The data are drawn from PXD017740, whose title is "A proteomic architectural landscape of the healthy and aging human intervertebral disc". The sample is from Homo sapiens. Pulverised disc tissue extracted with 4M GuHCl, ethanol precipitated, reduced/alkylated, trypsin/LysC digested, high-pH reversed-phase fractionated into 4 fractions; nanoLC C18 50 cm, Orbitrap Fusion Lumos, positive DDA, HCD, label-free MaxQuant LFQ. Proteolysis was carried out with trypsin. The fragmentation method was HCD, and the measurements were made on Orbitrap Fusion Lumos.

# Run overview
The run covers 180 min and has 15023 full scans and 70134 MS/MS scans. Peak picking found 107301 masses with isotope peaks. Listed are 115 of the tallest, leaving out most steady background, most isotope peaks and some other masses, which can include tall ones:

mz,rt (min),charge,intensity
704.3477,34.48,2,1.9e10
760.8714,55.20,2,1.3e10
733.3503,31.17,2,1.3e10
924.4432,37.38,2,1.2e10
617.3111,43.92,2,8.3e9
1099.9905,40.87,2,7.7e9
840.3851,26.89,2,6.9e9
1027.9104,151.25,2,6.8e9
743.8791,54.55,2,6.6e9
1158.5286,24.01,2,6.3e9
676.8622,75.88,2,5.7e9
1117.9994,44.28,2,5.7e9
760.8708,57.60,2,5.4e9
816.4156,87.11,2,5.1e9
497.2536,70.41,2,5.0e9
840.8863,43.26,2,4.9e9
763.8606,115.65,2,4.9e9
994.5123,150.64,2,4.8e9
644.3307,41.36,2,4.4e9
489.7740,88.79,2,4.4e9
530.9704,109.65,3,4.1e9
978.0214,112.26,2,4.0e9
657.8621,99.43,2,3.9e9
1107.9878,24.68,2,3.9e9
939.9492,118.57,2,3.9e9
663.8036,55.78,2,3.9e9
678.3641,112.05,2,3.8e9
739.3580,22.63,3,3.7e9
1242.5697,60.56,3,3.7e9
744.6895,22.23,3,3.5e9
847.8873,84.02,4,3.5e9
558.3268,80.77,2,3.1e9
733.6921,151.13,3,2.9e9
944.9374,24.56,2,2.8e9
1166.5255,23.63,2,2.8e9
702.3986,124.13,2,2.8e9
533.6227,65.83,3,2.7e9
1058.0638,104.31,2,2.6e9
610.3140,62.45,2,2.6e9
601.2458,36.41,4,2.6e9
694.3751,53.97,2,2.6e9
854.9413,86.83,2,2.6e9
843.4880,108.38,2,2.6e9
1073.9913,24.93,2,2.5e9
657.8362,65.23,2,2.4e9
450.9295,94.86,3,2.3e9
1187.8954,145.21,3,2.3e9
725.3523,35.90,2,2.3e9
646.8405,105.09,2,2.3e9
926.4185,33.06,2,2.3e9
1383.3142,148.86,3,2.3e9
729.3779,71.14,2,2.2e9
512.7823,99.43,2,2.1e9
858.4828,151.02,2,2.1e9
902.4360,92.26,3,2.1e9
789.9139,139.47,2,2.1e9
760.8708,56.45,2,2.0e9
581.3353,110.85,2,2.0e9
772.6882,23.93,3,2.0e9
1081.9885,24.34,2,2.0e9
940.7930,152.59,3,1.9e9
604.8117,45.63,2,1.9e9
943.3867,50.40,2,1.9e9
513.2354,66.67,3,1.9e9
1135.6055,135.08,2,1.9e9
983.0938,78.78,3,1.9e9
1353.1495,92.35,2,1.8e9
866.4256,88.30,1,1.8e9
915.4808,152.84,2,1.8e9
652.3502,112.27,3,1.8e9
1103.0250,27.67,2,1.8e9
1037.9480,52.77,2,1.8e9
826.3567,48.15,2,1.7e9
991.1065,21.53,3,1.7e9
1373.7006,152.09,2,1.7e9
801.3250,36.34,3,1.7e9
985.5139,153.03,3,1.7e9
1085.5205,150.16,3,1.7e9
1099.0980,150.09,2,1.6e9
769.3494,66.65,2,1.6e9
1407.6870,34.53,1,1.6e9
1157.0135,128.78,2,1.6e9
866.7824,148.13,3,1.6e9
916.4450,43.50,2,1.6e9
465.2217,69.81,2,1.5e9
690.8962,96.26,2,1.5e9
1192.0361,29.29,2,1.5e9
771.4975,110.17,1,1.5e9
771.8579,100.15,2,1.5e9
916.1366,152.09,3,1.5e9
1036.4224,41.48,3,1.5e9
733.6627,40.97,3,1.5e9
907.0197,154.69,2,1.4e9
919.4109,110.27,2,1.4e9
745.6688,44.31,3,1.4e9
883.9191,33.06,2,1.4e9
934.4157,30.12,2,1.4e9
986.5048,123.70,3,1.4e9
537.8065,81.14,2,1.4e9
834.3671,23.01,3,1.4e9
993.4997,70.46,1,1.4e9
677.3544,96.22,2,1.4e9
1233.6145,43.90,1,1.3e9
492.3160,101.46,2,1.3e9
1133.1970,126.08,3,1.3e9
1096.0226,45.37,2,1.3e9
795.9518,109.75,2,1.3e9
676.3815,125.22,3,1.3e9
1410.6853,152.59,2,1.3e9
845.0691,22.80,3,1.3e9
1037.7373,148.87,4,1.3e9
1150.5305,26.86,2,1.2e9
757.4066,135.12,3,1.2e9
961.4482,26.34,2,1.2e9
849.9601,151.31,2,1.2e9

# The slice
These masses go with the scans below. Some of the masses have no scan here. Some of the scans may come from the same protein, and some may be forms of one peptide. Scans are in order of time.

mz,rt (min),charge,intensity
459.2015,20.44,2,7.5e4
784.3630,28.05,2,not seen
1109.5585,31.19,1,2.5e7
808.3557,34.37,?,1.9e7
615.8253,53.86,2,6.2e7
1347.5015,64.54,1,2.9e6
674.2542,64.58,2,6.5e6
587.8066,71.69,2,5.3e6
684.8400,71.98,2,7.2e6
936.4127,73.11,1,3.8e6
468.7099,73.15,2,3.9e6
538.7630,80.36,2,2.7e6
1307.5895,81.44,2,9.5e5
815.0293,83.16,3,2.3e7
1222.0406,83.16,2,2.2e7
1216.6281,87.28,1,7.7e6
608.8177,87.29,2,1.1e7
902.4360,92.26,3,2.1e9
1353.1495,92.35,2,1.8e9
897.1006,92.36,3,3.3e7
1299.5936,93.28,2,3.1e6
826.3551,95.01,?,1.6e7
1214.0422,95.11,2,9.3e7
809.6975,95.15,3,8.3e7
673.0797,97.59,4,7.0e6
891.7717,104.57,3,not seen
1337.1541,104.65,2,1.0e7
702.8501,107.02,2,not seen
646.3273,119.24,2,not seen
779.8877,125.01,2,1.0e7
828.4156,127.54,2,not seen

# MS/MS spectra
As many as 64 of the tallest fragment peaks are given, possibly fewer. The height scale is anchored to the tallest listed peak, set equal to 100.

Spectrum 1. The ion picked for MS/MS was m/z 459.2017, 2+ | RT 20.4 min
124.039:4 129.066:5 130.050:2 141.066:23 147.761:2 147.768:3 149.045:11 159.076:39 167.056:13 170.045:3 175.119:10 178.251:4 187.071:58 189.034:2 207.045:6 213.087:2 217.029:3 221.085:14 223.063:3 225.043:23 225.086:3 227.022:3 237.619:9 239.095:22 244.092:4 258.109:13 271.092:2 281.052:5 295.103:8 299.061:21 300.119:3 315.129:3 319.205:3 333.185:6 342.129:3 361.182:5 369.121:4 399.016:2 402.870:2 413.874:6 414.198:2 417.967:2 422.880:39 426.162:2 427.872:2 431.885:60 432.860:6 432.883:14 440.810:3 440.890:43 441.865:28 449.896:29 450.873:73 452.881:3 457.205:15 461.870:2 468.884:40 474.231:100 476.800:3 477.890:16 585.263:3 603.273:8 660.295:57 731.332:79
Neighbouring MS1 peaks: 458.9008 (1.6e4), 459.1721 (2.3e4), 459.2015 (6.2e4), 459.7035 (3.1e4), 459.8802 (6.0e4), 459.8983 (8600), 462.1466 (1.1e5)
Putative IDs:
1) GEAGEP[Oxidation]GER (0.90)
Protein: Collagen alpha-1(II) chain (COL2A1, P02458)
What each peak is: 129.066 is internal-AG; 159.076 is a2; 175.119 is y1; 187.071 is b2; 237.619 is y4 2+; 258.109 is b3; 300.119 is internal-GEP[Oxidation]; 315.129 is b4; 361.182 is y3; 426.162 is b5-H2O; 457.205 is y4-NH3; 474.231 is y4; 585.263 is y5-H2O; 603.273 is y5; 660.295 is y6; 731.332 is y7

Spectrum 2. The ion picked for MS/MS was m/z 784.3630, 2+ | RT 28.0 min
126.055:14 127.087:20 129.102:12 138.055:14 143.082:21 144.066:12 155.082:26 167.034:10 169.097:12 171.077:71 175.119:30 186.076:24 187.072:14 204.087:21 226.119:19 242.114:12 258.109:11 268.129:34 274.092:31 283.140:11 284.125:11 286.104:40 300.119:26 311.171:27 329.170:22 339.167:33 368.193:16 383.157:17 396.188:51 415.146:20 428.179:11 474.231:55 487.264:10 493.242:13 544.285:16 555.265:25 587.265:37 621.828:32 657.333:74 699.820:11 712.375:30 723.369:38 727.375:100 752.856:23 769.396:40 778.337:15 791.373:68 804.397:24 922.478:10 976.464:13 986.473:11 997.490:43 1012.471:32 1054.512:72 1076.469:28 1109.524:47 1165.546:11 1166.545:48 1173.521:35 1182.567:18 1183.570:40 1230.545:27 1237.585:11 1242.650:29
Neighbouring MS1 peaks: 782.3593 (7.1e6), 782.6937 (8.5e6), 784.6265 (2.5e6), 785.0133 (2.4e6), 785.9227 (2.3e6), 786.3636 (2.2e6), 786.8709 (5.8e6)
Putative IDs:
1) GEAGAQGPMGPSGPAGAR (0.90)
Protein: Collagen alpha-1(II) chain (COL2A1, P02458)
What each peak is: 175.119 is y1; 187.072 is b2; 258.109 is b3; 712.375 is y8; 769.396 is y9; 997.490 is y11; 1054.512 is y12; 1165.546 is y13-NH3; 1182.567 is y13

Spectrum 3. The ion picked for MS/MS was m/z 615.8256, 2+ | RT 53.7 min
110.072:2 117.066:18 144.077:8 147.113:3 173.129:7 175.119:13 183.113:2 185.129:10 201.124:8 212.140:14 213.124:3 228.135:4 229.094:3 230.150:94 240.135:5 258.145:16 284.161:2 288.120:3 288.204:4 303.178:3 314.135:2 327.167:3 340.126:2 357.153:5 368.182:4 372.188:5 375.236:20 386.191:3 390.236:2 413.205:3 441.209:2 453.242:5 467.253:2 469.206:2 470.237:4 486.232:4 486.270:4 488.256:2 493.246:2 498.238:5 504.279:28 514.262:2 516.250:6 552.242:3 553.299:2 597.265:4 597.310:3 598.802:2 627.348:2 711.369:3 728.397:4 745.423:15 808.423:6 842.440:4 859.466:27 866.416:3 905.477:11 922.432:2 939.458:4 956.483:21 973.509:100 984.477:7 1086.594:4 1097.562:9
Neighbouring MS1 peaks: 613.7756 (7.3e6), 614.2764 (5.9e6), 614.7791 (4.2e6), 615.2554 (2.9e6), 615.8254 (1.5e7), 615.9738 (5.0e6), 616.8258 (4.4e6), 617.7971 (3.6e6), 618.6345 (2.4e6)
Putative IDs:
1) [Carbamidomethyl]-SLNNQIESIR (0.80)
2) other (0.20)
Protein: Collagen alpha-1(II) chain (COL2A1, P02458), if the peptide is right
What each peak is: 117.066 is a1; 173.129 is internal-SI-CO; 175.119 is y1; 183.113 is internal-SI-H2O; 201.124 is internal-SI; 228.135 is internal-LN; 229.094 is internal-NN; 230.150 is a2; 240.135 is b2-H2O; 258.145 is b2; 288.204 is y2; 357.153 is internal-NNQ; 372.188 is b3; 375.236 is y3; 469.206 is b4-NH3; 470.237 is internal-LNNQ; 486.232 is b4; 486.270 is y4-H2O; 504.279 is y4; 597.265 is b5-NH3; 728.397 is y6-NH3; 745.423 is y6; 842.440 is y7-NH3; 859.466 is y7; 956.483 is y8-NH3; 973.509 is y8; 1086.594 is y9

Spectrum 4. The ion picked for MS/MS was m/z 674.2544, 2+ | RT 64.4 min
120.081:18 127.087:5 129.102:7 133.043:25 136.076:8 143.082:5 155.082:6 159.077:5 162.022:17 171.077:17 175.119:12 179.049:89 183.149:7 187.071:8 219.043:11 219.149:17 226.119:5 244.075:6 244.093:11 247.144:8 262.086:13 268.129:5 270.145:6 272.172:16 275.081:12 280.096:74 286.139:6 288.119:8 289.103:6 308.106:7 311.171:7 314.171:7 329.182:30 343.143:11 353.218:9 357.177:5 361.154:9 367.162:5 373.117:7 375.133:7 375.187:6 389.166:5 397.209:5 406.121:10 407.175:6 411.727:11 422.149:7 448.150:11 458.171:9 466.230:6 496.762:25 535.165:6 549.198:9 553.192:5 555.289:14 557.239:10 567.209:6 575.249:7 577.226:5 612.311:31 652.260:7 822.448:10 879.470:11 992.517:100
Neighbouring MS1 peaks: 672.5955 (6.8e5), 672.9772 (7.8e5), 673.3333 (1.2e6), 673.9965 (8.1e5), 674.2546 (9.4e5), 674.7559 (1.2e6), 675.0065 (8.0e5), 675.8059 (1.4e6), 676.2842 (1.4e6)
Putative IDs:
1) VFC[Carbamidomethyl]NMETGETC[Carbamidomethyl] (0.99)
Protein: Collagen alpha-1(II) chain (COL2A1, P02458) (or a close relative)
What each peak is: 120.081 is immonium F; 133.043 is immonium C(cam); 179.049 is y1; 219.149 is a2; 247.144 is b2; 262.086 is y2-H2O; 280.096 is y2; 288.119 is internal-ETG; 375.133 is internal-NME; 389.166 is b3-H2O; 406.121 is internal-C[Carbamidomethyl]NM; 407.175 is b3; 422.149 is internal-FC[Carbamidomethyl]N; 448.150 is y4-H2O; 535.165 is internal-C[Carbamidomethyl]NME; 549.198 is y5-H2O; 553.192 is internal-FC[Carbamidomethyl]NM; 567.209 is y5; 652.260 is b5

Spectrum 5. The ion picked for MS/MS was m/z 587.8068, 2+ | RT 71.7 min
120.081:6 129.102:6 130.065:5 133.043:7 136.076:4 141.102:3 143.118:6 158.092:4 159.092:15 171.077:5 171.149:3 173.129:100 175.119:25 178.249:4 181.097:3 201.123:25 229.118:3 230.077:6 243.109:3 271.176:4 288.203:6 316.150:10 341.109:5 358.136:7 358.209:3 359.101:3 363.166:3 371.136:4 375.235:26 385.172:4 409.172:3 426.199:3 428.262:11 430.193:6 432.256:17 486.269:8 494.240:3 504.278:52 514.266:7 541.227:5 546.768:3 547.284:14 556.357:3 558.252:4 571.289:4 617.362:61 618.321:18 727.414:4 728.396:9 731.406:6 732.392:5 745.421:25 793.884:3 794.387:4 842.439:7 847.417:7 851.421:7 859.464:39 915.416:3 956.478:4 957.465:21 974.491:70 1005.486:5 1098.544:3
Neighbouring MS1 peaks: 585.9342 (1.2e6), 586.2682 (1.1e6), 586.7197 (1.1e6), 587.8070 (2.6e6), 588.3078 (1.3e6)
Putative IDs:
1) SLN[Deamidated]NQIESIR (0.99)
Protein: Collagen alpha-1(II) chain (COL2A1, P02458)
What each peak is: 158.092 is y1-NH3; 173.129 is a2; 175.119 is y1; 201.123 is b2; 229.118 is internal-LN[Deamidated]; 230.077 is internal-N[Deamidated]N; 243.109 is internal-NQ; 271.176 is y2-NH3; 288.203 is y2; 316.150 is b3; 358.136 is internal-N[Deamidated]NQ; 358.209 is y3-NH3; 375.235 is y3; 430.193 is b4; 486.269 is y4-H2O; 504.278 is y4; 541.227 is b5-NH3; 558.252 is b5; 617.362 is y5; 727.414 is y6-H2O; 728.396 is y6-NH3; 745.421 is y6; 842.439 is y7-NH3; 859.464 is y7; 956.478 is y8-H2O; 957.465 is y8-NH3; 974.491 is y8

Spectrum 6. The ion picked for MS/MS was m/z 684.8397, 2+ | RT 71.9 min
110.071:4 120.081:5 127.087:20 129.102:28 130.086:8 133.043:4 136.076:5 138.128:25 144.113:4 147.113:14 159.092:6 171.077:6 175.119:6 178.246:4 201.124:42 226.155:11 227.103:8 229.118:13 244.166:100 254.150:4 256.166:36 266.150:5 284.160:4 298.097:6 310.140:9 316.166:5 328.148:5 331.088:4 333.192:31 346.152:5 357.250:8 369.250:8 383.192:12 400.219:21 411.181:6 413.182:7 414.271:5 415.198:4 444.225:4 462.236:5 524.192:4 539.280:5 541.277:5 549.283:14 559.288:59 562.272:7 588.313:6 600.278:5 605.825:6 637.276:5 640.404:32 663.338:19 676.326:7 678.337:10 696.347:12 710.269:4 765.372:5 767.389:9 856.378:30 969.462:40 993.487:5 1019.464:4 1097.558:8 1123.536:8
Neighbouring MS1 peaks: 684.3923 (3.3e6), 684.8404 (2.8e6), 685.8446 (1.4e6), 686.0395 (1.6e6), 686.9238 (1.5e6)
Putative IDs: not identified

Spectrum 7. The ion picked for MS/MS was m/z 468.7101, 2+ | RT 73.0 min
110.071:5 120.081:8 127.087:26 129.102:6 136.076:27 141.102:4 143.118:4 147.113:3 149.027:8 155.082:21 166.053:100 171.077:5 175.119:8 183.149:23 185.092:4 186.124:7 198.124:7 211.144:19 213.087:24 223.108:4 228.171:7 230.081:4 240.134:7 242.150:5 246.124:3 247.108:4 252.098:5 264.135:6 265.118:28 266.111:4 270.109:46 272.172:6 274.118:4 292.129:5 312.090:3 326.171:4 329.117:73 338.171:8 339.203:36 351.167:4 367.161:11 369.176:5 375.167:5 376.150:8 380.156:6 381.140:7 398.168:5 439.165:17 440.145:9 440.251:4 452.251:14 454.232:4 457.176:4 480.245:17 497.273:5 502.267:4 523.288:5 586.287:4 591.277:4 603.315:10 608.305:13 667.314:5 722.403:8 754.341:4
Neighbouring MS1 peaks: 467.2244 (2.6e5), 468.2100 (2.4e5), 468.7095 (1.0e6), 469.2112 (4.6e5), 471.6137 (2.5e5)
Putative IDs:
1) GPDPLQYM[Oxidation] (0.99)
Protein: Collagen alpha-1(II) chain (COL2A1, P02458)
What each peak is: 127.087 is a2; 136.076 is immonium Y; 155.082 is b2; 166.053 is y1; 183.149 is internal-PL-CO; 185.092 is internal-PD-CO; 211.144 is internal-PL; 213.087 is internal-PD; 242.150 is internal-LQ; 252.098 is b3-H2O; 264.135 is internal-QY-CO; 265.118 is y2-CH4SO; 270.109 is b3; 292.129 is internal-QY; 326.171 is internal-DPL; 329.117 is y2; 339.203 is internal-PLQ; 367.161 is b4; 439.165 is y3-H2O; 440.145 is y3-NH3; 452.251 is a5; 454.232 is internal-DPLQ; 457.176 is y3; 480.245 is b5; 502.267 is internal-PLQY; 591.277 is b6-NH3; 603.315 is y5-CH4SO; 608.305 is b6; 667.314 is y5; 754.341 is b7-NH3

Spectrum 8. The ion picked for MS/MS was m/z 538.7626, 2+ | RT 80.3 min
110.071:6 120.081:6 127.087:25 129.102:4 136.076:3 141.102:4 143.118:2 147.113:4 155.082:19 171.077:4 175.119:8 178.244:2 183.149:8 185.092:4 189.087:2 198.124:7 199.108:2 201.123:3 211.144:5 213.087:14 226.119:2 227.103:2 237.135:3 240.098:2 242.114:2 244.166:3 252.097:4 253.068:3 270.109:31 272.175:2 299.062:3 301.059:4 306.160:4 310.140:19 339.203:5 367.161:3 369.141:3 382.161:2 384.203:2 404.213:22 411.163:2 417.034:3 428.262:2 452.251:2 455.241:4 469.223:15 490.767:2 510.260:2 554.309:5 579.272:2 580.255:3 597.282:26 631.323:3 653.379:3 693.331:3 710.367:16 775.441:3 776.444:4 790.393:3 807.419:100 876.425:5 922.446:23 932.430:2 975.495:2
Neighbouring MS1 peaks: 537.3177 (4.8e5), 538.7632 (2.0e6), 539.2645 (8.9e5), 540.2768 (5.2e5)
Relative to scan 7, the neutral mass is about 140.11 Da heavier. The peaks in common include that scan's b2, b3 and b4. Moved by the same mass: that scan's y1 to 306.160 (y2 here), y2 to 469.223 (y3 here), y3 to 597.282 (y4 here), y5 to 807.419 (y6 here).
Putative IDs:
1) GPDPLQYMR (0.99)
Protein: Collagen alpha-1(II) chain (COL2A1, P02458)
What each peak is: 127.087 is a2; 136.076 is immonium Y; 155.082 is b2; 175.119 is y1; 183.149 is internal-PL-CO; 185.092 is internal-PD-CO; 211.144 is internal-PL; 213.087 is internal-PD; 242.114 is a3; 252.097 is b3-H2O; 270.109 is b3; 306.160 is y2; 310.140 is internal-PDP; 339.203 is internal-PLQ; 367.161 is b4; 404.213 is y6 2+; 469.223 is y3; 579.272 is y4-H2O; 580.255 is y4-NH3; 597.282 is y4; 710.367 is y5; 790.393 is y6-NH3; 807.419 is y6; 922.446 is y7

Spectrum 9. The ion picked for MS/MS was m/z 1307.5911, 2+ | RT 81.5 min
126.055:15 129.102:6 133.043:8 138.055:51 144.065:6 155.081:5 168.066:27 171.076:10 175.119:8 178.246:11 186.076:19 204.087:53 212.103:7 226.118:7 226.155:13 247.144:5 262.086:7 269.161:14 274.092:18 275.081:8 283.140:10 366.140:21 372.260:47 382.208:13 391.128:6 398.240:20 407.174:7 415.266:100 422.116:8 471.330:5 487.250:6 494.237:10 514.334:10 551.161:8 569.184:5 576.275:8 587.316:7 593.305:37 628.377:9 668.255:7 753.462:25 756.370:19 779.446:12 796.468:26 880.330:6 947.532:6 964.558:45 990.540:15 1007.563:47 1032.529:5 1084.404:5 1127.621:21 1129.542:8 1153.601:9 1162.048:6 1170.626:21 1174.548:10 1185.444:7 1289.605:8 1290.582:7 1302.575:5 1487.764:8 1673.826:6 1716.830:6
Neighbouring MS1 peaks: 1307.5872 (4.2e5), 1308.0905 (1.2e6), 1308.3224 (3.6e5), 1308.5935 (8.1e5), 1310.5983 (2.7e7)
Putative IDs:
1) VFC[Carbamidomethyl]NM[Oxidation]ETGETC[Carbamidomethyl]VYPNPANVPK[Carbamyl]K (0.85)
2) other (0.15)
Protein: Collagen alpha-1(II) chain (COL2A1, P02458)
What each peak is: 129.102 is y1-H2O; 133.043 is immonium C(cam); 247.144 is b2; 283.140 is internal-NPA; 382.208 is internal-PANV; 391.128 is internal-NM[Oxidation]E; 398.240 is y3-NH3; 407.174 is b3; 415.266 is y3; 422.116 is internal-C[Carbamidomethyl]NM[Oxidation]; 494.237 is internal-PNPAN; 514.334 is y4; 551.161 is internal-C[Carbamidomethyl]NM[Oxidation]E; 569.184 is internal-FC[Carbamidomethyl]NM[Oxidation]; 593.305 is internal-PNPANV; 628.377 is y5; 668.255 is b5; 779.446 is y7-NH3; 796.468 is y7; 880.330 is b7-H2O; 990.540 is y9-NH3; 1007.563 is y9; 1084.404 is b9; 1153.601 is y10-NH3; 1170.626 is y10; 1185.444 is b10; 1716.830 is y15

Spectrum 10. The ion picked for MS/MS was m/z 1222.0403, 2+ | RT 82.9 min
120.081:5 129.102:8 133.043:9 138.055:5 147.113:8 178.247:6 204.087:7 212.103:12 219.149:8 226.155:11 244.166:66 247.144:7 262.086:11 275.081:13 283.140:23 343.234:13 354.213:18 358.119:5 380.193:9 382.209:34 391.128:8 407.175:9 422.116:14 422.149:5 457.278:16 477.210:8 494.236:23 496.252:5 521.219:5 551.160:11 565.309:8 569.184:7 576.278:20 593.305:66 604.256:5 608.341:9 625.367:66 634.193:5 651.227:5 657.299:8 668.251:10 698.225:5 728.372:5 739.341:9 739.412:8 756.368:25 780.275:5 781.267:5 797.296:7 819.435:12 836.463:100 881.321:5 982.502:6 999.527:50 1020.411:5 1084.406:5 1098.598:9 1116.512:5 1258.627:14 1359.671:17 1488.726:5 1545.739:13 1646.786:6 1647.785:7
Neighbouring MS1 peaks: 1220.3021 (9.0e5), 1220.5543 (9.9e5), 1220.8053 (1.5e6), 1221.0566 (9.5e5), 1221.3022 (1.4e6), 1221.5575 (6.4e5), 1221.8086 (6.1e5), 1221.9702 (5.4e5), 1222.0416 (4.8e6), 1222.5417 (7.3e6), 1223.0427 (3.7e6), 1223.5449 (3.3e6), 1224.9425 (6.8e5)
Against scan 9, this peptide measures about 171.10 Da lighter. Shared peaks include that scan's b2, b3, b5 and b9. Shifted by that mass: that scan's y3 to 244.166 (y2 here), y4 to 343.234 (y3 here), y5 to 457.278 (y4 here), y7 to 625.367 (y6 here), y9 to 836.463 (y8 here).
Putative IDs:
1) VFC[Carbamidomethyl]NM[Oxidation]ETGETC[Carbamidomethyl]VYPNPANVPK (0.99)
Protein: Collagen alpha-1(II) chain (COL2A1, P02458)
What each peak is: 120.081 is immonium F; 129.102 is y1-H2O; 133.043 is immonium C(cam); 147.113 is y1; 212.103 is internal-PN; 219.149 is a2; 226.155 is y2-H2O; 244.166 is y2; 247.144 is b2; 262.086 is internal-NM[Oxidation]; 275.081 is internal-C[Carbamidomethyl]N; 283.140 is internal-NPA; 343.234 is y3; 380.193 is internal-PNPA; 382.209 is internal-PANV; 391.128 is internal-NM[Oxidation]E; 407.175 is b3; 422.116 is internal-C[Carbamidomethyl]NM[Oxidation]; 422.149 is internal-FC[Carbamidomethyl]N; 457.278 is y4; 494.236 is internal-PNPAN; 521.219 is b4; 551.160 is internal-C[Carbamidomethyl]NM[Oxidation]E; 569.184 is internal-FC[Carbamidomethyl]NM[Oxidation]; 593.305 is internal-PNPANV; 604.256 is b5-CH4SO; 608.341 is y6-NH3; 625.367 is y6; 651.227 is b5-NH3; 668.251 is b5; 739.412 is y7; 780.275 is b6-NH3; 797.296 is b6; 819.435 is y8-NH3; 836.463 is y8; 881.321 is b7-NH3; 982.502 is y9-NH3; 999.527 is y9; 1020.411 is b9-CH4SO; 1084.406 is b9; 1098.598 is y10; 1258.627 is y11; 1359.671 is y12; 1488.726 is y13; 1545.739 is y14; 1646.786 is y15; 1647.785 is y15 isotope

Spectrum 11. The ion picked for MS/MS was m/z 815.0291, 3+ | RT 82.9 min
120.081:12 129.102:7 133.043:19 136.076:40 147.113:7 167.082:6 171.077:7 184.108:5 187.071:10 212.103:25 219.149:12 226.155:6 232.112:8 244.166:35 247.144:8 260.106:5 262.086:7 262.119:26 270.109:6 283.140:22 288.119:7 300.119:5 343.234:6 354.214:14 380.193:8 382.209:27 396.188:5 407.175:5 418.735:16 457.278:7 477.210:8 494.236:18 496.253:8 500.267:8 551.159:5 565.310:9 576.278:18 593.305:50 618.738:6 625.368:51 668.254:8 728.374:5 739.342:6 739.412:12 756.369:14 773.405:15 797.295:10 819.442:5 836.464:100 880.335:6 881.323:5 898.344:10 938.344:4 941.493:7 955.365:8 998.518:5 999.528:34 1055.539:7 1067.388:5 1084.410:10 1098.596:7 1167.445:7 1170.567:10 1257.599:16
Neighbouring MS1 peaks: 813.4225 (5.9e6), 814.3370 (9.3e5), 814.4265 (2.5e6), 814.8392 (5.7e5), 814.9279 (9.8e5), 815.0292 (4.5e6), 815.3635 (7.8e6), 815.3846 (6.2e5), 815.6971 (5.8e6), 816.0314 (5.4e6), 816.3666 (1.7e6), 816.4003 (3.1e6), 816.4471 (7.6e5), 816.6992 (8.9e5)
The same neutral mass as scan 10, at another charge and at about the same time. Recurring here: that scan's y2, y3, y4, y6, y7, y8, y9 and y10.
Putative IDs:
1) VFC[Carbamidomethyl]NM[Oxidation]ETGETC[Carbamidomethyl]VYPNPANVPK (0.99)
Protein: Collagen alpha-1(II) chain (COL2A1, P02458)
What each peak is: 120.081 is immonium F; 129.102 is y1-H2O; 133.043 is immonium C(cam); 136.076 is immonium Y; 147.113 is y1; 184.108 is internal-PN-CO; 187.071 is internal-GE; 212.103 is internal-PN; 219.149 is a2; 226.155 is y2-H2O; 232.112 is internal-C[Carbamidomethyl]V-CO; 244.166 is y2; 247.144 is b2; 260.106 is internal-C[Carbamidomethyl]V; 262.086 is internal-NM[Oxidation]; 270.109 is internal-ETG-H2O; 283.140 is internal-NPA; 288.119 is internal-ETG; 343.234 is y3; 380.193 is internal-PNPA; 382.209 is internal-PANV; 407.175 is b3; 418.735 is y8 2+; 457.278 is y4; 494.236 is internal-PNPAN; 500.267 is y9 2+; 551.159 is internal-C[Carbamidomethyl]NM[Oxidation]E; 593.305 is internal-PNPANV; 625.368 is y6; 668.254 is b5; 739.412 is y7; 797.295 is b6; 819.442 is y8-NH3; 836.464 is y8; 880.335 is b7-H2O; 881.323 is b7-NH3; 898.344 is b7; 938.344 is b8-NH3; 955.365 is b8; 999.528 is y9; 1067.388 is b9-NH3; 1084.410 is b9; 1098.596 is y10; 1167.445 is b10-H2O

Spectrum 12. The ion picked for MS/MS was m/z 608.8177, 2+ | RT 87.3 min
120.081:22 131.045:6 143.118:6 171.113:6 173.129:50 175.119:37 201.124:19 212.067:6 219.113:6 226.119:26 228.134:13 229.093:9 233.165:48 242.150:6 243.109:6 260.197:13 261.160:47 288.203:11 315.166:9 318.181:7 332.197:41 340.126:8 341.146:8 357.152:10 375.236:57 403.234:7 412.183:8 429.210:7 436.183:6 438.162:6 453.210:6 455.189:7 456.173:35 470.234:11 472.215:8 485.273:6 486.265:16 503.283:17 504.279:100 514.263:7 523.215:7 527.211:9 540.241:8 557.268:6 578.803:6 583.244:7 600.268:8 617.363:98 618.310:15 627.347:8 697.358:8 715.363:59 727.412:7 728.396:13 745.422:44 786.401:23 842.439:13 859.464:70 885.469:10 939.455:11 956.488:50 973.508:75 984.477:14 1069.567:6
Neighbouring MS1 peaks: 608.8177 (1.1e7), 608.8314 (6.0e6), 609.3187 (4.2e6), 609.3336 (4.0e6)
Compared with scan 5, the neutral mass is about 42.02 Da heavier. Recurring here: that scan's y1, y2, y3, y4, y5, y6 and y7. Moved by the same mass: that scan's b4 to 472.215.
Putative IDs:
1) [Carbamyl]-SLNNQIESIR (0.90)
Protein: Collagen alpha-1(II) chain (COL2A1, P02458)
What each peak is: 131.045 is b1; 173.129 is internal-SI-CO; 175.119 is y1; 201.124 is internal-SI; 226.119 is b2-H2O; 228.134 is internal-LN; 229.093 is internal-NN; 242.150 is internal-QI; 243.109 is internal-NQ; 288.203 is y2; 341.146 is b3-NH3; 357.152 is internal-NNQ; 375.236 is y3; 455.189 is b4-NH3; 470.234 is internal-LNNQ; 472.215 is b4; 486.265 is y4-H2O; 504.279 is y4; 583.244 is b5-NH3; 617.363 is y5; 727.412 is y6-H2O; 728.396 is y6-NH3; 745.422 is y6; 842.439 is y7-NH3; 859.464 is y7; 956.488 is y8-NH3; 973.508 is y8; 1069.567 is y9-NH3

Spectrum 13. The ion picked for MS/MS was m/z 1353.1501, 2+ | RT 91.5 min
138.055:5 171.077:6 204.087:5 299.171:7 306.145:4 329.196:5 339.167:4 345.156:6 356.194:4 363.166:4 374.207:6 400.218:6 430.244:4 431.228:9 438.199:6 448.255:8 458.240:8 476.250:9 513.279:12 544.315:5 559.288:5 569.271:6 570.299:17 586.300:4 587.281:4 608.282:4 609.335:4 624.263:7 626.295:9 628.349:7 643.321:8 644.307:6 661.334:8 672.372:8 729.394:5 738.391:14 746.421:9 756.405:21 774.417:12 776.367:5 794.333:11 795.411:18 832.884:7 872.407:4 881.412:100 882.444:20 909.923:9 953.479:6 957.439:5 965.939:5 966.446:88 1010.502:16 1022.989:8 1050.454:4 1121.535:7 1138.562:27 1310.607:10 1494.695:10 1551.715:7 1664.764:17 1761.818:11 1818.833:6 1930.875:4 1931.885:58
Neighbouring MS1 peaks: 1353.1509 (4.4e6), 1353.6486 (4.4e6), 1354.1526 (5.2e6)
Putative IDs:
1) GFTGLQGLP[Oxidation]GPP[Oxidation]GPSGDQGASGPAGPSGPR (0.90)
Protein: Collagen alpha-1(II) chain (COL2A1, P02458)
What each peak is: 171.077 is internal-P[Oxidation]G; 299.171 is internal-GLQ; 306.145 is b3; 329.196 is y3; 339.167 is internal-PSGP; 345.156 is b4-H2O; 356.194 is internal-GLQG; 363.166 is b4; 400.218 is internal-TGLQ; 438.199 is internal-P[Oxidation]GPP[Oxidation]G; 448.255 is a5; 458.240 is b5-H2O; 476.250 is b5; 513.279 is y5; 570.299 is y6; 586.300 is b6-H2O; 587.281 is b6-NH3; 643.321 is b7-H2O; 644.307 is b7-NH3; 661.334 is b7; 738.391 is y8; 746.421 is a8; 756.405 is b8-H2O; 774.417 is b8; 776.367 is y18 2+; 795.411 is y9; 832.884 is y19 2+; 872.407 is y20-H2O 2+; 881.412 is y20 2+; 882.444 is y10; 909.923 is y21 2+; 953.479 is y11; 957.439 is y22-H2O 2+; 966.446 is y22 2+; 1010.502 is y12; 1022.989 is y23 2+; 1121.535 is y13-NH3; 1138.562 is y13; 1310.607 is y15; 1494.695 is y17; 1551.715 is y18; 1664.764 is y19; 1761.818 is y20; 1818.833 is y21; 1931.885 is y22

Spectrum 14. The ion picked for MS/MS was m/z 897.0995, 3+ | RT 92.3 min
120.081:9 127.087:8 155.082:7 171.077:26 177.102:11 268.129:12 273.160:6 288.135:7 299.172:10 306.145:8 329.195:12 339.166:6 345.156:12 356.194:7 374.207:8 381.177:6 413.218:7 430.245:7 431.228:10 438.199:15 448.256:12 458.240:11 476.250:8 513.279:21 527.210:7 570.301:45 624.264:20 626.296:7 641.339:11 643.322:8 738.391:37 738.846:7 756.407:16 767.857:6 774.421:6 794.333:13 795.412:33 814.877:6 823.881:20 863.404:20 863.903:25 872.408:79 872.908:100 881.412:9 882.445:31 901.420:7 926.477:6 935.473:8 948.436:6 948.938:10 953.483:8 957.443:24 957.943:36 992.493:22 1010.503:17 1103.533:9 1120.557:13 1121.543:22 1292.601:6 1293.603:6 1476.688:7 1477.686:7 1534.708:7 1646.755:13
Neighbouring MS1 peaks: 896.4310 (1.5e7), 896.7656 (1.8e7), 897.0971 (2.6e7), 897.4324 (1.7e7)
Putative IDs:
1) GFTGLQGLPGPP[Oxidation]GPSGDQGASGPAGPSGPR (0.25)
2) GFTGLQGLP[Oxidation]GPPGPSGDQGASGPAGPSGPR (0.10)
3) other (0.65)
Same sequence; the site is what is uncertain.
Protein: Collagen alpha-1(II) chain (COL2A1, P02458), if the peptide is right
What each peak is for the leading candidate: 120.081 is immonium F; 127.087 is internal-PG-CO; 155.082 is internal-PG; 171.077 is internal-P[Oxidation]G; 177.102 is a2; 268.129 is internal-GPP[Oxidation]; 288.135 is b3-H2O; 299.172 is internal-GLQ; 306.145 is b3; 329.195 is y3; 339.166 is internal-PSGP; 345.156 is b4-H2O; 356.194 is internal-GLQG; 448.256 is a5; 458.240 is b5-H2O; 476.250 is b5; 513.279 is y5; 527.210 is internal-P[Oxidation]GPSGD; 570.301 is y6; 641.339 is y7; 643.322 is b7-H2O; 738.391 is y8; 738.846 is y17-H2O 2+; 756.407 is b8-H2O; 774.421 is b8; 795.412 is y9; 823.881 is y19-H2O 2+; 872.408 is y20-H2O 2+; 872.908 is y20-NH3 2+; 881.412 is y20 2+; 882.445 is y10; 935.473 is y11-H2O; 953.483 is y11; 992.493 is y12-H2O; 1010.503 is y12; 1292.601 is y15-H2O; 1293.603 is y15-H2O isotope; 1476.688 is y17-H2O; 1477.686 is y17-H2O isotope; 1534.708 is b17-NH3; 1646.755 is y19-H2O

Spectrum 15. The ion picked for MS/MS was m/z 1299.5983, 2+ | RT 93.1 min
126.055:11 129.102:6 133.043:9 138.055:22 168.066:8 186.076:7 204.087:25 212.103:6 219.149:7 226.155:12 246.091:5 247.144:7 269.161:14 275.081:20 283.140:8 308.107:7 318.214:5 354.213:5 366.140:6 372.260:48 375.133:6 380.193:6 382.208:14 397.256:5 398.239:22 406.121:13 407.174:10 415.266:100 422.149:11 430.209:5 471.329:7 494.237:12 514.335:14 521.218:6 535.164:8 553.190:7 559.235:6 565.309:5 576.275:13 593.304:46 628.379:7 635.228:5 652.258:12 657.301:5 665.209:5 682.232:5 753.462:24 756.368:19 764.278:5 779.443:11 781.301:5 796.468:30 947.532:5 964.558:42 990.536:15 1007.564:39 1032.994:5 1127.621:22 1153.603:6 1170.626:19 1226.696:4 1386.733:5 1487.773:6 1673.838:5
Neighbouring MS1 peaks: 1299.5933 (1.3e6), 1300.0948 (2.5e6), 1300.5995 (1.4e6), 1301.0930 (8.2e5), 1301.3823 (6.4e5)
Putative IDs: no confident match

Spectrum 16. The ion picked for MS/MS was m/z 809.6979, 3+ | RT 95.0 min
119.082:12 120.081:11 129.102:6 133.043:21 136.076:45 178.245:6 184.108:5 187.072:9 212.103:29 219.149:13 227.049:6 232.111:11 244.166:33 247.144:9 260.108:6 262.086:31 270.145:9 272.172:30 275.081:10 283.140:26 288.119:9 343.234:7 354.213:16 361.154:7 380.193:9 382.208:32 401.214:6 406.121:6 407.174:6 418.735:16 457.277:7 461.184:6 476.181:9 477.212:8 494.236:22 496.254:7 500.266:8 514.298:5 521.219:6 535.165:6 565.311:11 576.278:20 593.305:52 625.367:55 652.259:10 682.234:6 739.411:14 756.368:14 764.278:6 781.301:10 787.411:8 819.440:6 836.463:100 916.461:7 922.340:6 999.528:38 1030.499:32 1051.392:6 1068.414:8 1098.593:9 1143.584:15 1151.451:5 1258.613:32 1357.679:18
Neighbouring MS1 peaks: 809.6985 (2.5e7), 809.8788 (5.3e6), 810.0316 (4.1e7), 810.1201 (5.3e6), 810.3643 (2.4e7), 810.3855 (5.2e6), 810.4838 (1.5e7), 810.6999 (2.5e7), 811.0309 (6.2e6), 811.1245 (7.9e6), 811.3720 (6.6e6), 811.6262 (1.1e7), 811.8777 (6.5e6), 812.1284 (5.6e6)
Compared with scan 11, this peptide measures about 15.99 Da lighter. Recurring here: scan 11's y4, y6, y7, y8, y8 2+, y9, y9 2+ and y10. Shifted by that mass: that scan's b5 to 652.259, b6 to 781.301, b9 to 1068.414.
Putative IDs:
1) VFC[Carbamidomethyl]NMETGETC[Carbamidomethyl]VYPNPANVPK (0.99)
Protein: Collagen alpha-1(II) chain (COL2A1, P02458)
What each peak is: 120.081 is immonium F; 129.102 is y1-H2O; 133.043 is immonium C(cam); 136.076 is immonium Y; 184.108 is internal-PN-CO; 187.072 is internal-GE; 212.103 is internal-PN; 219.149 is a2; 232.111 is internal-C[Carbamidomethyl]V-CO; 244.166 is y2; 247.144 is b2; 260.108 is internal-C[Carbamidomethyl]V; 275.081 is internal-C[Carbamidomethyl]N; 283.140 is internal-NPA; 288.119 is internal-ETG; 343.234 is y3; 380.193 is internal-PNPA; 382.208 is internal-PANV; 406.121 is internal-C[Carbamidomethyl]NM; 407.174 is b3; 418.735 is y8 2+; 457.277 is y4; 494.236 is internal-PNPAN; 500.266 is y9 2+; 521.219 is b4; 535.165 is internal-C[Carbamidomethyl]NME; 593.305 is internal-PNPANV; 625.367 is y6; 652.259 is b5; 739.411 is y7; 764.278 is b6-NH3; 781.301 is b6; 819.440 is y8-NH3; 836.463 is y8; 922.340 is b8-NH3; 999.528 is y9; 1051.392 is b9-NH3; 1068.414 is b9; 1098.593 is y10; 1151.451 is b10-H2O
Probably co-isolated: TC[Carbamidomethyl]VDINEC[Carbamidomethyl]LLEPR, charge 2, m/z 809.88; its peaks: 262.086 is b2; 272.172 is y2; 361.154 is b3; 401.214 is y3; 476.181 is b4; 514.298 is y4; 787.411 is y6; 916.461 is y7; 1030.499 is y8; 1143.584 is y9; 1258.613 is y10; 1357.679 is y11

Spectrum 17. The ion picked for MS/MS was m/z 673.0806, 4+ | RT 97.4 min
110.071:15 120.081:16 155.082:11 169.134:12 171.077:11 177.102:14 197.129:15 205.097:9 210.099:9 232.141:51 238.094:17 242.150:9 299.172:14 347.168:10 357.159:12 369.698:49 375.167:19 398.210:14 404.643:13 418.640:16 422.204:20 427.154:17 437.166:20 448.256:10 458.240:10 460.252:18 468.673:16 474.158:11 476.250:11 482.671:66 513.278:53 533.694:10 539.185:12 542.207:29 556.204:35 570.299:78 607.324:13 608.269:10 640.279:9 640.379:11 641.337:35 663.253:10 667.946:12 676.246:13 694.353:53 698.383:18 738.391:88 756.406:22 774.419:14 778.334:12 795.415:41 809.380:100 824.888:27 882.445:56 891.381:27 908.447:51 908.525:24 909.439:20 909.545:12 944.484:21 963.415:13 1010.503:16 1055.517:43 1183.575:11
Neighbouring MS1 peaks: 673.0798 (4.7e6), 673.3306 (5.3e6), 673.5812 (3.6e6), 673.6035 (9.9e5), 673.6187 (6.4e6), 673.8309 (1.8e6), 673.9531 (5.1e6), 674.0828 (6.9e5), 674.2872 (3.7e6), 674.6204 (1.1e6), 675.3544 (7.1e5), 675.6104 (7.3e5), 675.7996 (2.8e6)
Putative IDs:
1) GFTGLQGLP[Oxidation]GPPGPSGDQGASGPAGPSGPR (0.35)
2) other (0.65)
Protein: Collagen alpha-1(II) chain (COL2A1, P02458), if the peptide is right
What each peak is: 120.081 is immonium F; 177.102 is a2; 205.097 is b2; 299.172 is internal-GLQ; 369.698 is y8 2+; 398.210 is y9 2+; 422.204 is internal-P[Oxidation]GPPG; 448.256 is a5; 458.240 is b5-H2O; 476.250 is b5; 513.278 is y5; 570.299 is y6; 641.337 is y7; 738.391 is y8; 756.406 is b8-H2O; 774.419 is b8; 795.415 is y9; 824.888 is y19 2+; 882.445 is y10; 944.484 is b10; 1010.503 is y12; 1183.575 is y27-H2O 2+

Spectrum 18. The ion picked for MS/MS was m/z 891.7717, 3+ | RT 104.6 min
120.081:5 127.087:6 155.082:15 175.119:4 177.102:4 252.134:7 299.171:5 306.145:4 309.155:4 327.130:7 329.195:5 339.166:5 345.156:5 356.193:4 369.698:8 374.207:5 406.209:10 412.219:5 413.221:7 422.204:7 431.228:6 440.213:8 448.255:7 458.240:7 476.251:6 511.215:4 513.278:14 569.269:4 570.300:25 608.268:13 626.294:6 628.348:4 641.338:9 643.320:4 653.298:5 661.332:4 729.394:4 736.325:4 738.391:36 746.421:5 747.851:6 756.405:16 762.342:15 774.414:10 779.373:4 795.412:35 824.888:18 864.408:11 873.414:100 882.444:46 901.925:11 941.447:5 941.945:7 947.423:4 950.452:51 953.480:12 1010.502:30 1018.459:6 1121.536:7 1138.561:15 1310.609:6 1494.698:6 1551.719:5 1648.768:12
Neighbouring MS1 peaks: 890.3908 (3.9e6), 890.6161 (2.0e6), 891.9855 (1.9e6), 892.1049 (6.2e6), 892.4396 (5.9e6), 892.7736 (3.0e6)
Against scan 13, this peptide measures about 31.99 Da lighter. Recurring here: that scan's y9, y10, y11, y12, y13, y15, y17 and y18. Shifted by that mass, divided by the ion's charge: that scan's y22 2+ to 950.452.
Putative IDs:
1) GFTGLQGLPGPPGPSGDQGASGPAGPSGPR (0.99)
Protein: Collagen alpha-1(II) chain (COL2A1, P02458)
What each peak is: 120.081 is immonium F; 127.087 is internal-PG-CO; 155.082 is internal-PG; 175.119 is y1; 177.102 is a2; 252.134 is internal-PGP; 299.171 is internal-GLQ; 306.145 is b3; 309.155 is internal-GPPG; 329.195 is y3; 339.166 is internal-PGPS; 345.156 is b4-H2O; 356.193 is internal-GLQG; 369.698 is y8 2+; 406.209 is internal-PGPPG; 448.255 is a5; 458.240 is b5-H2O; 476.251 is b5; 511.215 is internal-PGPSGD; 513.278 is y5; 570.300 is y6; 641.338 is y7; 643.320 is b7-H2O; 661.332 is b7; 738.391 is y8; 746.421 is a8; 747.851 is y17 2+; 756.405 is b8-H2O; 774.414 is b8; 795.412 is y9; 824.888 is y19 2+; 864.408 is y20-H2O 2+; 873.414 is y20 2+; 882.444 is y10; 901.925 is y21 2+; 941.447 is y22-H2O 2+; 941.945 is y22-NH3 2+; 950.452 is y22 2+; 953.480 is y11; 1010.502 is y12; 1121.536 is y13-NH3; 1138.561 is y13; 1310.609 is y15; 1494.698 is y17; 1551.719 is y18; 1648.768 is y19

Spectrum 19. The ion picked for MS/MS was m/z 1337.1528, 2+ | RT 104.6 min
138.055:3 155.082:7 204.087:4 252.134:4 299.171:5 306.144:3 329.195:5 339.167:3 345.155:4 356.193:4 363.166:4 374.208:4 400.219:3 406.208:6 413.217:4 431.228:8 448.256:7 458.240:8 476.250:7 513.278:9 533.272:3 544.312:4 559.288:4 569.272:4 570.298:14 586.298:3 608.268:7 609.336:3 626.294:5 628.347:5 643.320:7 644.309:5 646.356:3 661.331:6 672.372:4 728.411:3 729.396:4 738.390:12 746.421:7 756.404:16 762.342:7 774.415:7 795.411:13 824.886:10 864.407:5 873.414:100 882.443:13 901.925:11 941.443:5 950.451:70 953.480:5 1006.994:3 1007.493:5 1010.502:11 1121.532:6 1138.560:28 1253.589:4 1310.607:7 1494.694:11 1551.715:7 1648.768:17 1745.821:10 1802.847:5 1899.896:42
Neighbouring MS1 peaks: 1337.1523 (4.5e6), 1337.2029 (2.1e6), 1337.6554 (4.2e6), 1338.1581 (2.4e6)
The same neutral mass as scan 18, in a different charge state and at about the same time. The peaks in common include scan 18's y15, y17, y18, y19, y19 2+, y20 2+, y21 2+ and y22 2+.
Putative IDs:
1) GFTGLQGLPGPPGPSGDQGASGPAGPSGPR (0.99)
Protein: Collagen alpha-1(II) chain (COL2A1, P02458)
What each peak is: 155.082 is internal-PG; 252.134 is internal-PGP; 299.171 is internal-GLQ; 306.144 is b3; 329.195 is y3; 339.167 is internal-PGPS; 345.155 is b4-H2O; 356.193 is internal-GLQG; 363.166 is b4; 400.219 is internal-TGLQ; 406.208 is internal-PGPPG; 448.256 is a5; 458.240 is b5-H2O; 476.250 is b5; 513.278 is y5; 570.298 is y6; 586.298 is b6-H2O; 643.320 is b7-H2O; 644.309 is b7-NH3; 661.331 is b7; 738.390 is y8; 746.421 is a8; 756.404 is b8-H2O; 774.415 is b8; 795.411 is y9; 824.886 is y19 2+; 864.407 is y20-H2O 2+; 873.414 is y20 2+; 882.443 is y10; 901.925 is y21 2+; 941.443 is y22-H2O 2+; 950.451 is y22 2+; 953.480 is y11; 1006.994 is y23 2+; 1007.493 is y23 2+ isotope; 1010.502 is y12; 1121.532 is y13-NH3; 1138.560 is y13; 1253.589 is y14; 1310.607 is y15; 1494.694 is y17; 1551.715 is y18; 1648.768 is y19; 1745.821 is y20; 1802.847 is y21; 1899.896 is y22

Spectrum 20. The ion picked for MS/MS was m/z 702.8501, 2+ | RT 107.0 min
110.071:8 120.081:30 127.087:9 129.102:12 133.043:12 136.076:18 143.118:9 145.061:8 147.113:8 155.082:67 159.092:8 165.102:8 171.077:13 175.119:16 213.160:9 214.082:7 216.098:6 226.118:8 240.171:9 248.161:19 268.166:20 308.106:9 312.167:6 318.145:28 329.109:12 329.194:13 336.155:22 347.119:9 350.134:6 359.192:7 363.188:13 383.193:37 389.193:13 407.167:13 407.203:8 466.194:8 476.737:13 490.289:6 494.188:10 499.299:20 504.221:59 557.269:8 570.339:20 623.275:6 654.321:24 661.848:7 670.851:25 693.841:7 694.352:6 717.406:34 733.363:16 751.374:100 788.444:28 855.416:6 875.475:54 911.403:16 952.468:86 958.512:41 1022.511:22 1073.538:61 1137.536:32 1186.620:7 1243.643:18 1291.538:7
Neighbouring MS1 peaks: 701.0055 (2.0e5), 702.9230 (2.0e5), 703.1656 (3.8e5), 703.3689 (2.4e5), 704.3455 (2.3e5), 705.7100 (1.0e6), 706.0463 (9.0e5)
Putative IDs:
1) PGIDM[Oxidation]SAFAGLGPR (0.99)
Protein: Collagen alpha-1(II) chain (COL2A1, P02458)
What each peak is: 120.081 is immonium F; 127.087 is a2; 155.082 is b2; 175.119 is y1; 240.171 is a3; 268.166 is b3; 312.167 is y3-NH3; 329.194 is y3; 383.193 is b4; 499.299 is y5; 570.339 is y6; 654.321 is y13 2+; 670.851 is precursor-CH4SO 2+; 693.841 is precursor-H2O 2+; 717.406 is y7; 788.444 is y8; 875.475 is y9; 958.512 is y10-CH4SO; 1022.511 is y10; 1073.538 is y11-CH4SO; 1137.536 is y11; 1186.620 is y12-CH4SO; 1243.643 is y13-CH4SO

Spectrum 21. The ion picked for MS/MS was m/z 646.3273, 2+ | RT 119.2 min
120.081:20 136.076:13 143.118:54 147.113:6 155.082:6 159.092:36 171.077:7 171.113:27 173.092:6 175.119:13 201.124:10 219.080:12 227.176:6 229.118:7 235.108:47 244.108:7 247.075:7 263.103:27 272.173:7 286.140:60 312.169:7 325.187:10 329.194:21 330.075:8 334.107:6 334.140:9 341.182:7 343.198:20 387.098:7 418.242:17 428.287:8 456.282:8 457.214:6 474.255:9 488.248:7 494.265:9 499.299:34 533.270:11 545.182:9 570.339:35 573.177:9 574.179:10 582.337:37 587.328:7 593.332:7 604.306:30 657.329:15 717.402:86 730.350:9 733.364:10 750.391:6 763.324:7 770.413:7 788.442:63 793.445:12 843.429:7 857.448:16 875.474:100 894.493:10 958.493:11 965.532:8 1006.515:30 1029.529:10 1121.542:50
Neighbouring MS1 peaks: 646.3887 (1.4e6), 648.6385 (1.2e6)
Relative to scan 20, the neutral mass is about 113.05 Da lighter. Recurring here: scan 20's y1, y3, y5, y6, y7, y8 and y9.
Putative IDs:
1) GIDMSAFAGLGPR (0.99)
Protein: Collagen alpha-1(II) chain (COL2A1, P02458)
What each peak is: 120.081 is immonium F; 143.118 is a2; 155.082 is internal-GP; 171.113 is b2; 175.119 is y1; 201.124 is internal-ID-CO; 219.080 is internal-MS; 229.118 is internal-ID; 247.075 is internal-DM; 272.173 is y2; 286.140 is b3; 312.169 is y3-NH3; 325.187 is internal-GLGP; 329.194 is y3; 334.107 is internal-DMS; 499.299 is y5; 570.339 is y6; 717.402 is y7; 788.442 is y8; 875.474 is y9; 1006.515 is y10; 1121.542 is y11

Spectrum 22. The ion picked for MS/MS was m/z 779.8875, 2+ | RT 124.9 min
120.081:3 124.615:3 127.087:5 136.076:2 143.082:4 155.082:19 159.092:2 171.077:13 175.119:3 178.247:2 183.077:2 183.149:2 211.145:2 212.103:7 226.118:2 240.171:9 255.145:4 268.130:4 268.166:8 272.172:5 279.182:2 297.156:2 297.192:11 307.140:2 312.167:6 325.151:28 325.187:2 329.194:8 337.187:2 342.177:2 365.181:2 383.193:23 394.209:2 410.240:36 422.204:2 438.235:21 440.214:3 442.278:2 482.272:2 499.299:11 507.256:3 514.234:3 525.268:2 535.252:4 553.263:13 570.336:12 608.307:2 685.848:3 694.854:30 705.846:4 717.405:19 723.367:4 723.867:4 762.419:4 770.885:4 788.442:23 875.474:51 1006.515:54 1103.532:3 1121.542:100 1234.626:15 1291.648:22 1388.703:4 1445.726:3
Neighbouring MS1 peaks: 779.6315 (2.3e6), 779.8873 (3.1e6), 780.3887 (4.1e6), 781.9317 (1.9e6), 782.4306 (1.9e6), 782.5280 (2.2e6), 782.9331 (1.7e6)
Relative to scan 20, the neutral mass is about 154.07 Da heavier. Shared peaks include that scan's y1, y3, y5, y6, y7, y8 and y9.
Putative IDs:
1) P[Oxidation]GPGIDMSAFAGLGPR (0.99)
Protein: Collagen alpha-1(II) chain (COL2A1, P02458)
What each peak is: 120.081 is immonium F; 127.087 is internal-GP-CO; 143.082 is a2; 155.082 is internal-GP; 171.077 is b2; 175.119 is y1; 212.103 is internal-GPG; 255.145 is y2-NH3; 268.130 is b3; 268.166 is internal-PGI; 272.172 is y2; 297.156 is a4; 307.140 is b4-H2O; 312.167 is y3-NH3; 325.151 is b4; 325.187 is internal-GPGI; 329.194 is y3; 383.193 is internal-PGID; 410.240 is a5; 438.235 is b5; 442.278 is y4; 482.272 is y5-NH3; 499.299 is y5; 514.234 is internal-PGIDM; 525.268 is a6; 535.252 is b6-H2O; 553.263 is b6; 570.336 is y6; 685.848 is y14-H2O 2+; 694.854 is y14 2+; 717.405 is y7; 723.367 is y15 2+; 723.867 is y15 2+ isotope; 770.885 is precursor-H2O 2+; 788.442 is y8; 875.474 is y9; 1006.515 is y10; 1103.532 is y11-H2O; 1121.542 is y11; 1234.626 is y12; 1291.648 is y13; 1388.703 is y14; 1445.726 is y15

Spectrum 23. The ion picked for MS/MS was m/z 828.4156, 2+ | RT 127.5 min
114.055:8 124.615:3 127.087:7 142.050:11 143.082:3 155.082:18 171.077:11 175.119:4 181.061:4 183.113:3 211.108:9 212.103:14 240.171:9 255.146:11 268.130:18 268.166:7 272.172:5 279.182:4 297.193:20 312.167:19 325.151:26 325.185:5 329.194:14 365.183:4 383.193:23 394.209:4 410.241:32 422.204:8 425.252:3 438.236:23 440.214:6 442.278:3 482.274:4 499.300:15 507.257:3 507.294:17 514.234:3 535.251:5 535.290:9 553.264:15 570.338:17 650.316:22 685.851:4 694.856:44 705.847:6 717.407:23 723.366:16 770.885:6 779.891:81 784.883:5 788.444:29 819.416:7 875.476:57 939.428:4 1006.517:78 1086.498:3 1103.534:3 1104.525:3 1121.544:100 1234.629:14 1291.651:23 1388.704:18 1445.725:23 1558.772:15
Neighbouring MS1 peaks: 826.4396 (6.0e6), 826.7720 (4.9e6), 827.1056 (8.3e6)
Relative to scan 22, this peptide measures about 97.06 Da heavier. The peaks in common include scan 22's y10, y11, y12, y13, y14, y14 2+, y15 and y15 2+. Moved by the same mass: scan 22's b2 to 268.130 (b3 here), b3 to 365.183 (b4 here), b4 to 422.204 (b5 here), b5 to 535.290 (b6 here), b6 to 650.316 (b7 here).
Putative IDs:
1) PP[Oxidation]GPGIDMSAFAGLGPR (0.99)
Protein: Collagen alpha-1(II) chain (COL2A1, P02458)
What each peak is: 127.087 is internal-GP-CO; 143.082 is internal-P[Oxidation]G-CO; 155.082 is internal-GP; 171.077 is internal-P[Oxidation]G; 175.119 is y1; 183.113 is a2; 211.108 is b2; 212.103 is internal-GPG; 255.146 is y2-NH3; 268.130 is b3; 268.166 is internal-PGI; 272.172 is y2; 312.167 is y3-NH3; 325.151 is internal-P[Oxidation]GPG; 329.194 is y3; 365.183 is b4; 383.193 is internal-PGID; 394.209 is a5; 422.204 is b5; 425.252 is y4-NH3; 438.236 is internal-P[Oxidation]GPGI; 442.278 is y4; 482.274 is y5-NH3; 499.300 is y5; 507.294 is a6; 514.234 is internal-PGIDM; 535.290 is b6; 553.264 is internal-P[Oxidation]GPGID; 570.338 is y6; 650.316 is b7; 685.851 is y14-H2O 2+; 694.856 is y14 2+; 717.407 is y7; 723.366 is y15 2+; 770.885 is y16-H2O 2+; 779.891 is y16 2+; 788.444 is y8; 819.416 is precursor-H2O 2+; 875.476 is y9; 939.428 is b10; 1006.517 is y10; 1086.498 is b11; 1103.534 is y11-H2O; 1104.525 is y11-NH3; 1121.544 is y11; 1234.629 is y12; 1291.651 is y13; 1388.704 is y14; 1445.725 is y15; 1558.772 is y16

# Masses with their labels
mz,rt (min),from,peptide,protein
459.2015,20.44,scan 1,GEAGEP[Oxidation]GER,COL2A1
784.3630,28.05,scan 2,GEAGAQGPMGPSGPAGAR,COL2A1
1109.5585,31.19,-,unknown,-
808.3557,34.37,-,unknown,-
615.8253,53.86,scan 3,[Carbamidomethyl]-SLNNQIESIR (uncertain),"COL2A1, if the peptide is right"
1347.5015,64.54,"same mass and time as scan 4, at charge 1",VFC[Carbamidomethyl]NMETGETC[Carbamidomethyl],COL2A1 (or a close relative)
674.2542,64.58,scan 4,VFC[Carbamidomethyl]NMETGETC[Carbamidomethyl],COL2A1 (or a close relative)
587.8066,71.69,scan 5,SLN[Deamidated]NQIESIR,COL2A1
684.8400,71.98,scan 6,unknown,-
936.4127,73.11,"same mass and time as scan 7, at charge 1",GPDPLQYM[Oxidation],COL2A1
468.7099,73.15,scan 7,GPDPLQYM[Oxidation],COL2A1
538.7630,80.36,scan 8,GPDPLQYMR,COL2A1
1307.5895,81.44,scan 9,VFC[Carbamidomethyl]NM[Oxidation]ETGETC[Carbamidomethyl]VYPNPANVPK[Carbamyl]K,COL2A1
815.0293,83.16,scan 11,VFC[Carbamidomethyl]NM[Oxidation]ETGETC[Carbamidomethyl]VYPNPANVPK,COL2A1
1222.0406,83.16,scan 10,VFC[Carbamidomethyl]NM[Oxidation]ETGETC[Carbamidomethyl]VYPNPANVPK,COL2A1
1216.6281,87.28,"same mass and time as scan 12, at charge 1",[Carbamyl]-SLNNQIESIR,COL2A1
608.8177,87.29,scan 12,[Carbamyl]-SLNNQIESIR,COL2A1
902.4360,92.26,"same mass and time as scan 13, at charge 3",GFTGLQGLP[Oxidation]GPP[Oxidation]GPSGDQGASGPAGPSGPR,COL2A1
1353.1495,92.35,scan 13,GFTGLQGLP[Oxidation]GPP[Oxidation]GPSGDQGASGPAGPSGPR,COL2A1
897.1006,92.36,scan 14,GFTGLQGLPGPP[Oxidation]GPSGDQGASGPAGPSGPR (only a guess),"COL2A1, if the peptide is right"
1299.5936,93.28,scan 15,unknown,-
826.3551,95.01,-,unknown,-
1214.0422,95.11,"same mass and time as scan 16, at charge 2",VFC[Carbamidomethyl]NMETGETC[Carbamidomethyl]VYPNPANVPK,COL2A1
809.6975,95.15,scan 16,VFC[Carbamidomethyl]NMETGETC[Carbamidomethyl]VYPNPANVPK,COL2A1
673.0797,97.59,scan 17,GFTGLQGLP[Oxidation]GPPGPSGDQGASGPAGPSGPR (only a guess),"COL2A1, if the peptide is right"
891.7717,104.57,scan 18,GFTGLQGLPGPPGPSGDQGASGPAGPSGPR,COL2A1
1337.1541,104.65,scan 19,GFTGLQGLPGPPGPSGDQGASGPAGPSGPR,COL2A1
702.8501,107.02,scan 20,PGIDM[Oxidation]SAFAGLGPR,COL2A1
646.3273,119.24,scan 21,GIDMSAFAGLGPR,COL2A1
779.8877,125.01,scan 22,P[Oxidation]GPGIDMSAFAGLGPR,COL2A1
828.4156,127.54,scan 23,PP[Oxidation]GPGIDMSAFAGLGPR,COL2A1

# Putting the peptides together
- Scans 1, 2, 4, 5, 7, 8, 9, 10, 11, 12, 13, 16, 18, 19, 20, 21, 22 and 23: 13 peptides of Collagen alpha-1(II) chain (COL2A1, P02458). These scans cover residues 1089-1106, 1119-1127, 1134-1163, 1213-1229, 1232-1240, 1261-1270 and 1313-1334 of its 1487 residues. 1 of the peptides could also come from a close relative. Scans 3, 14 and 17 may belong here too.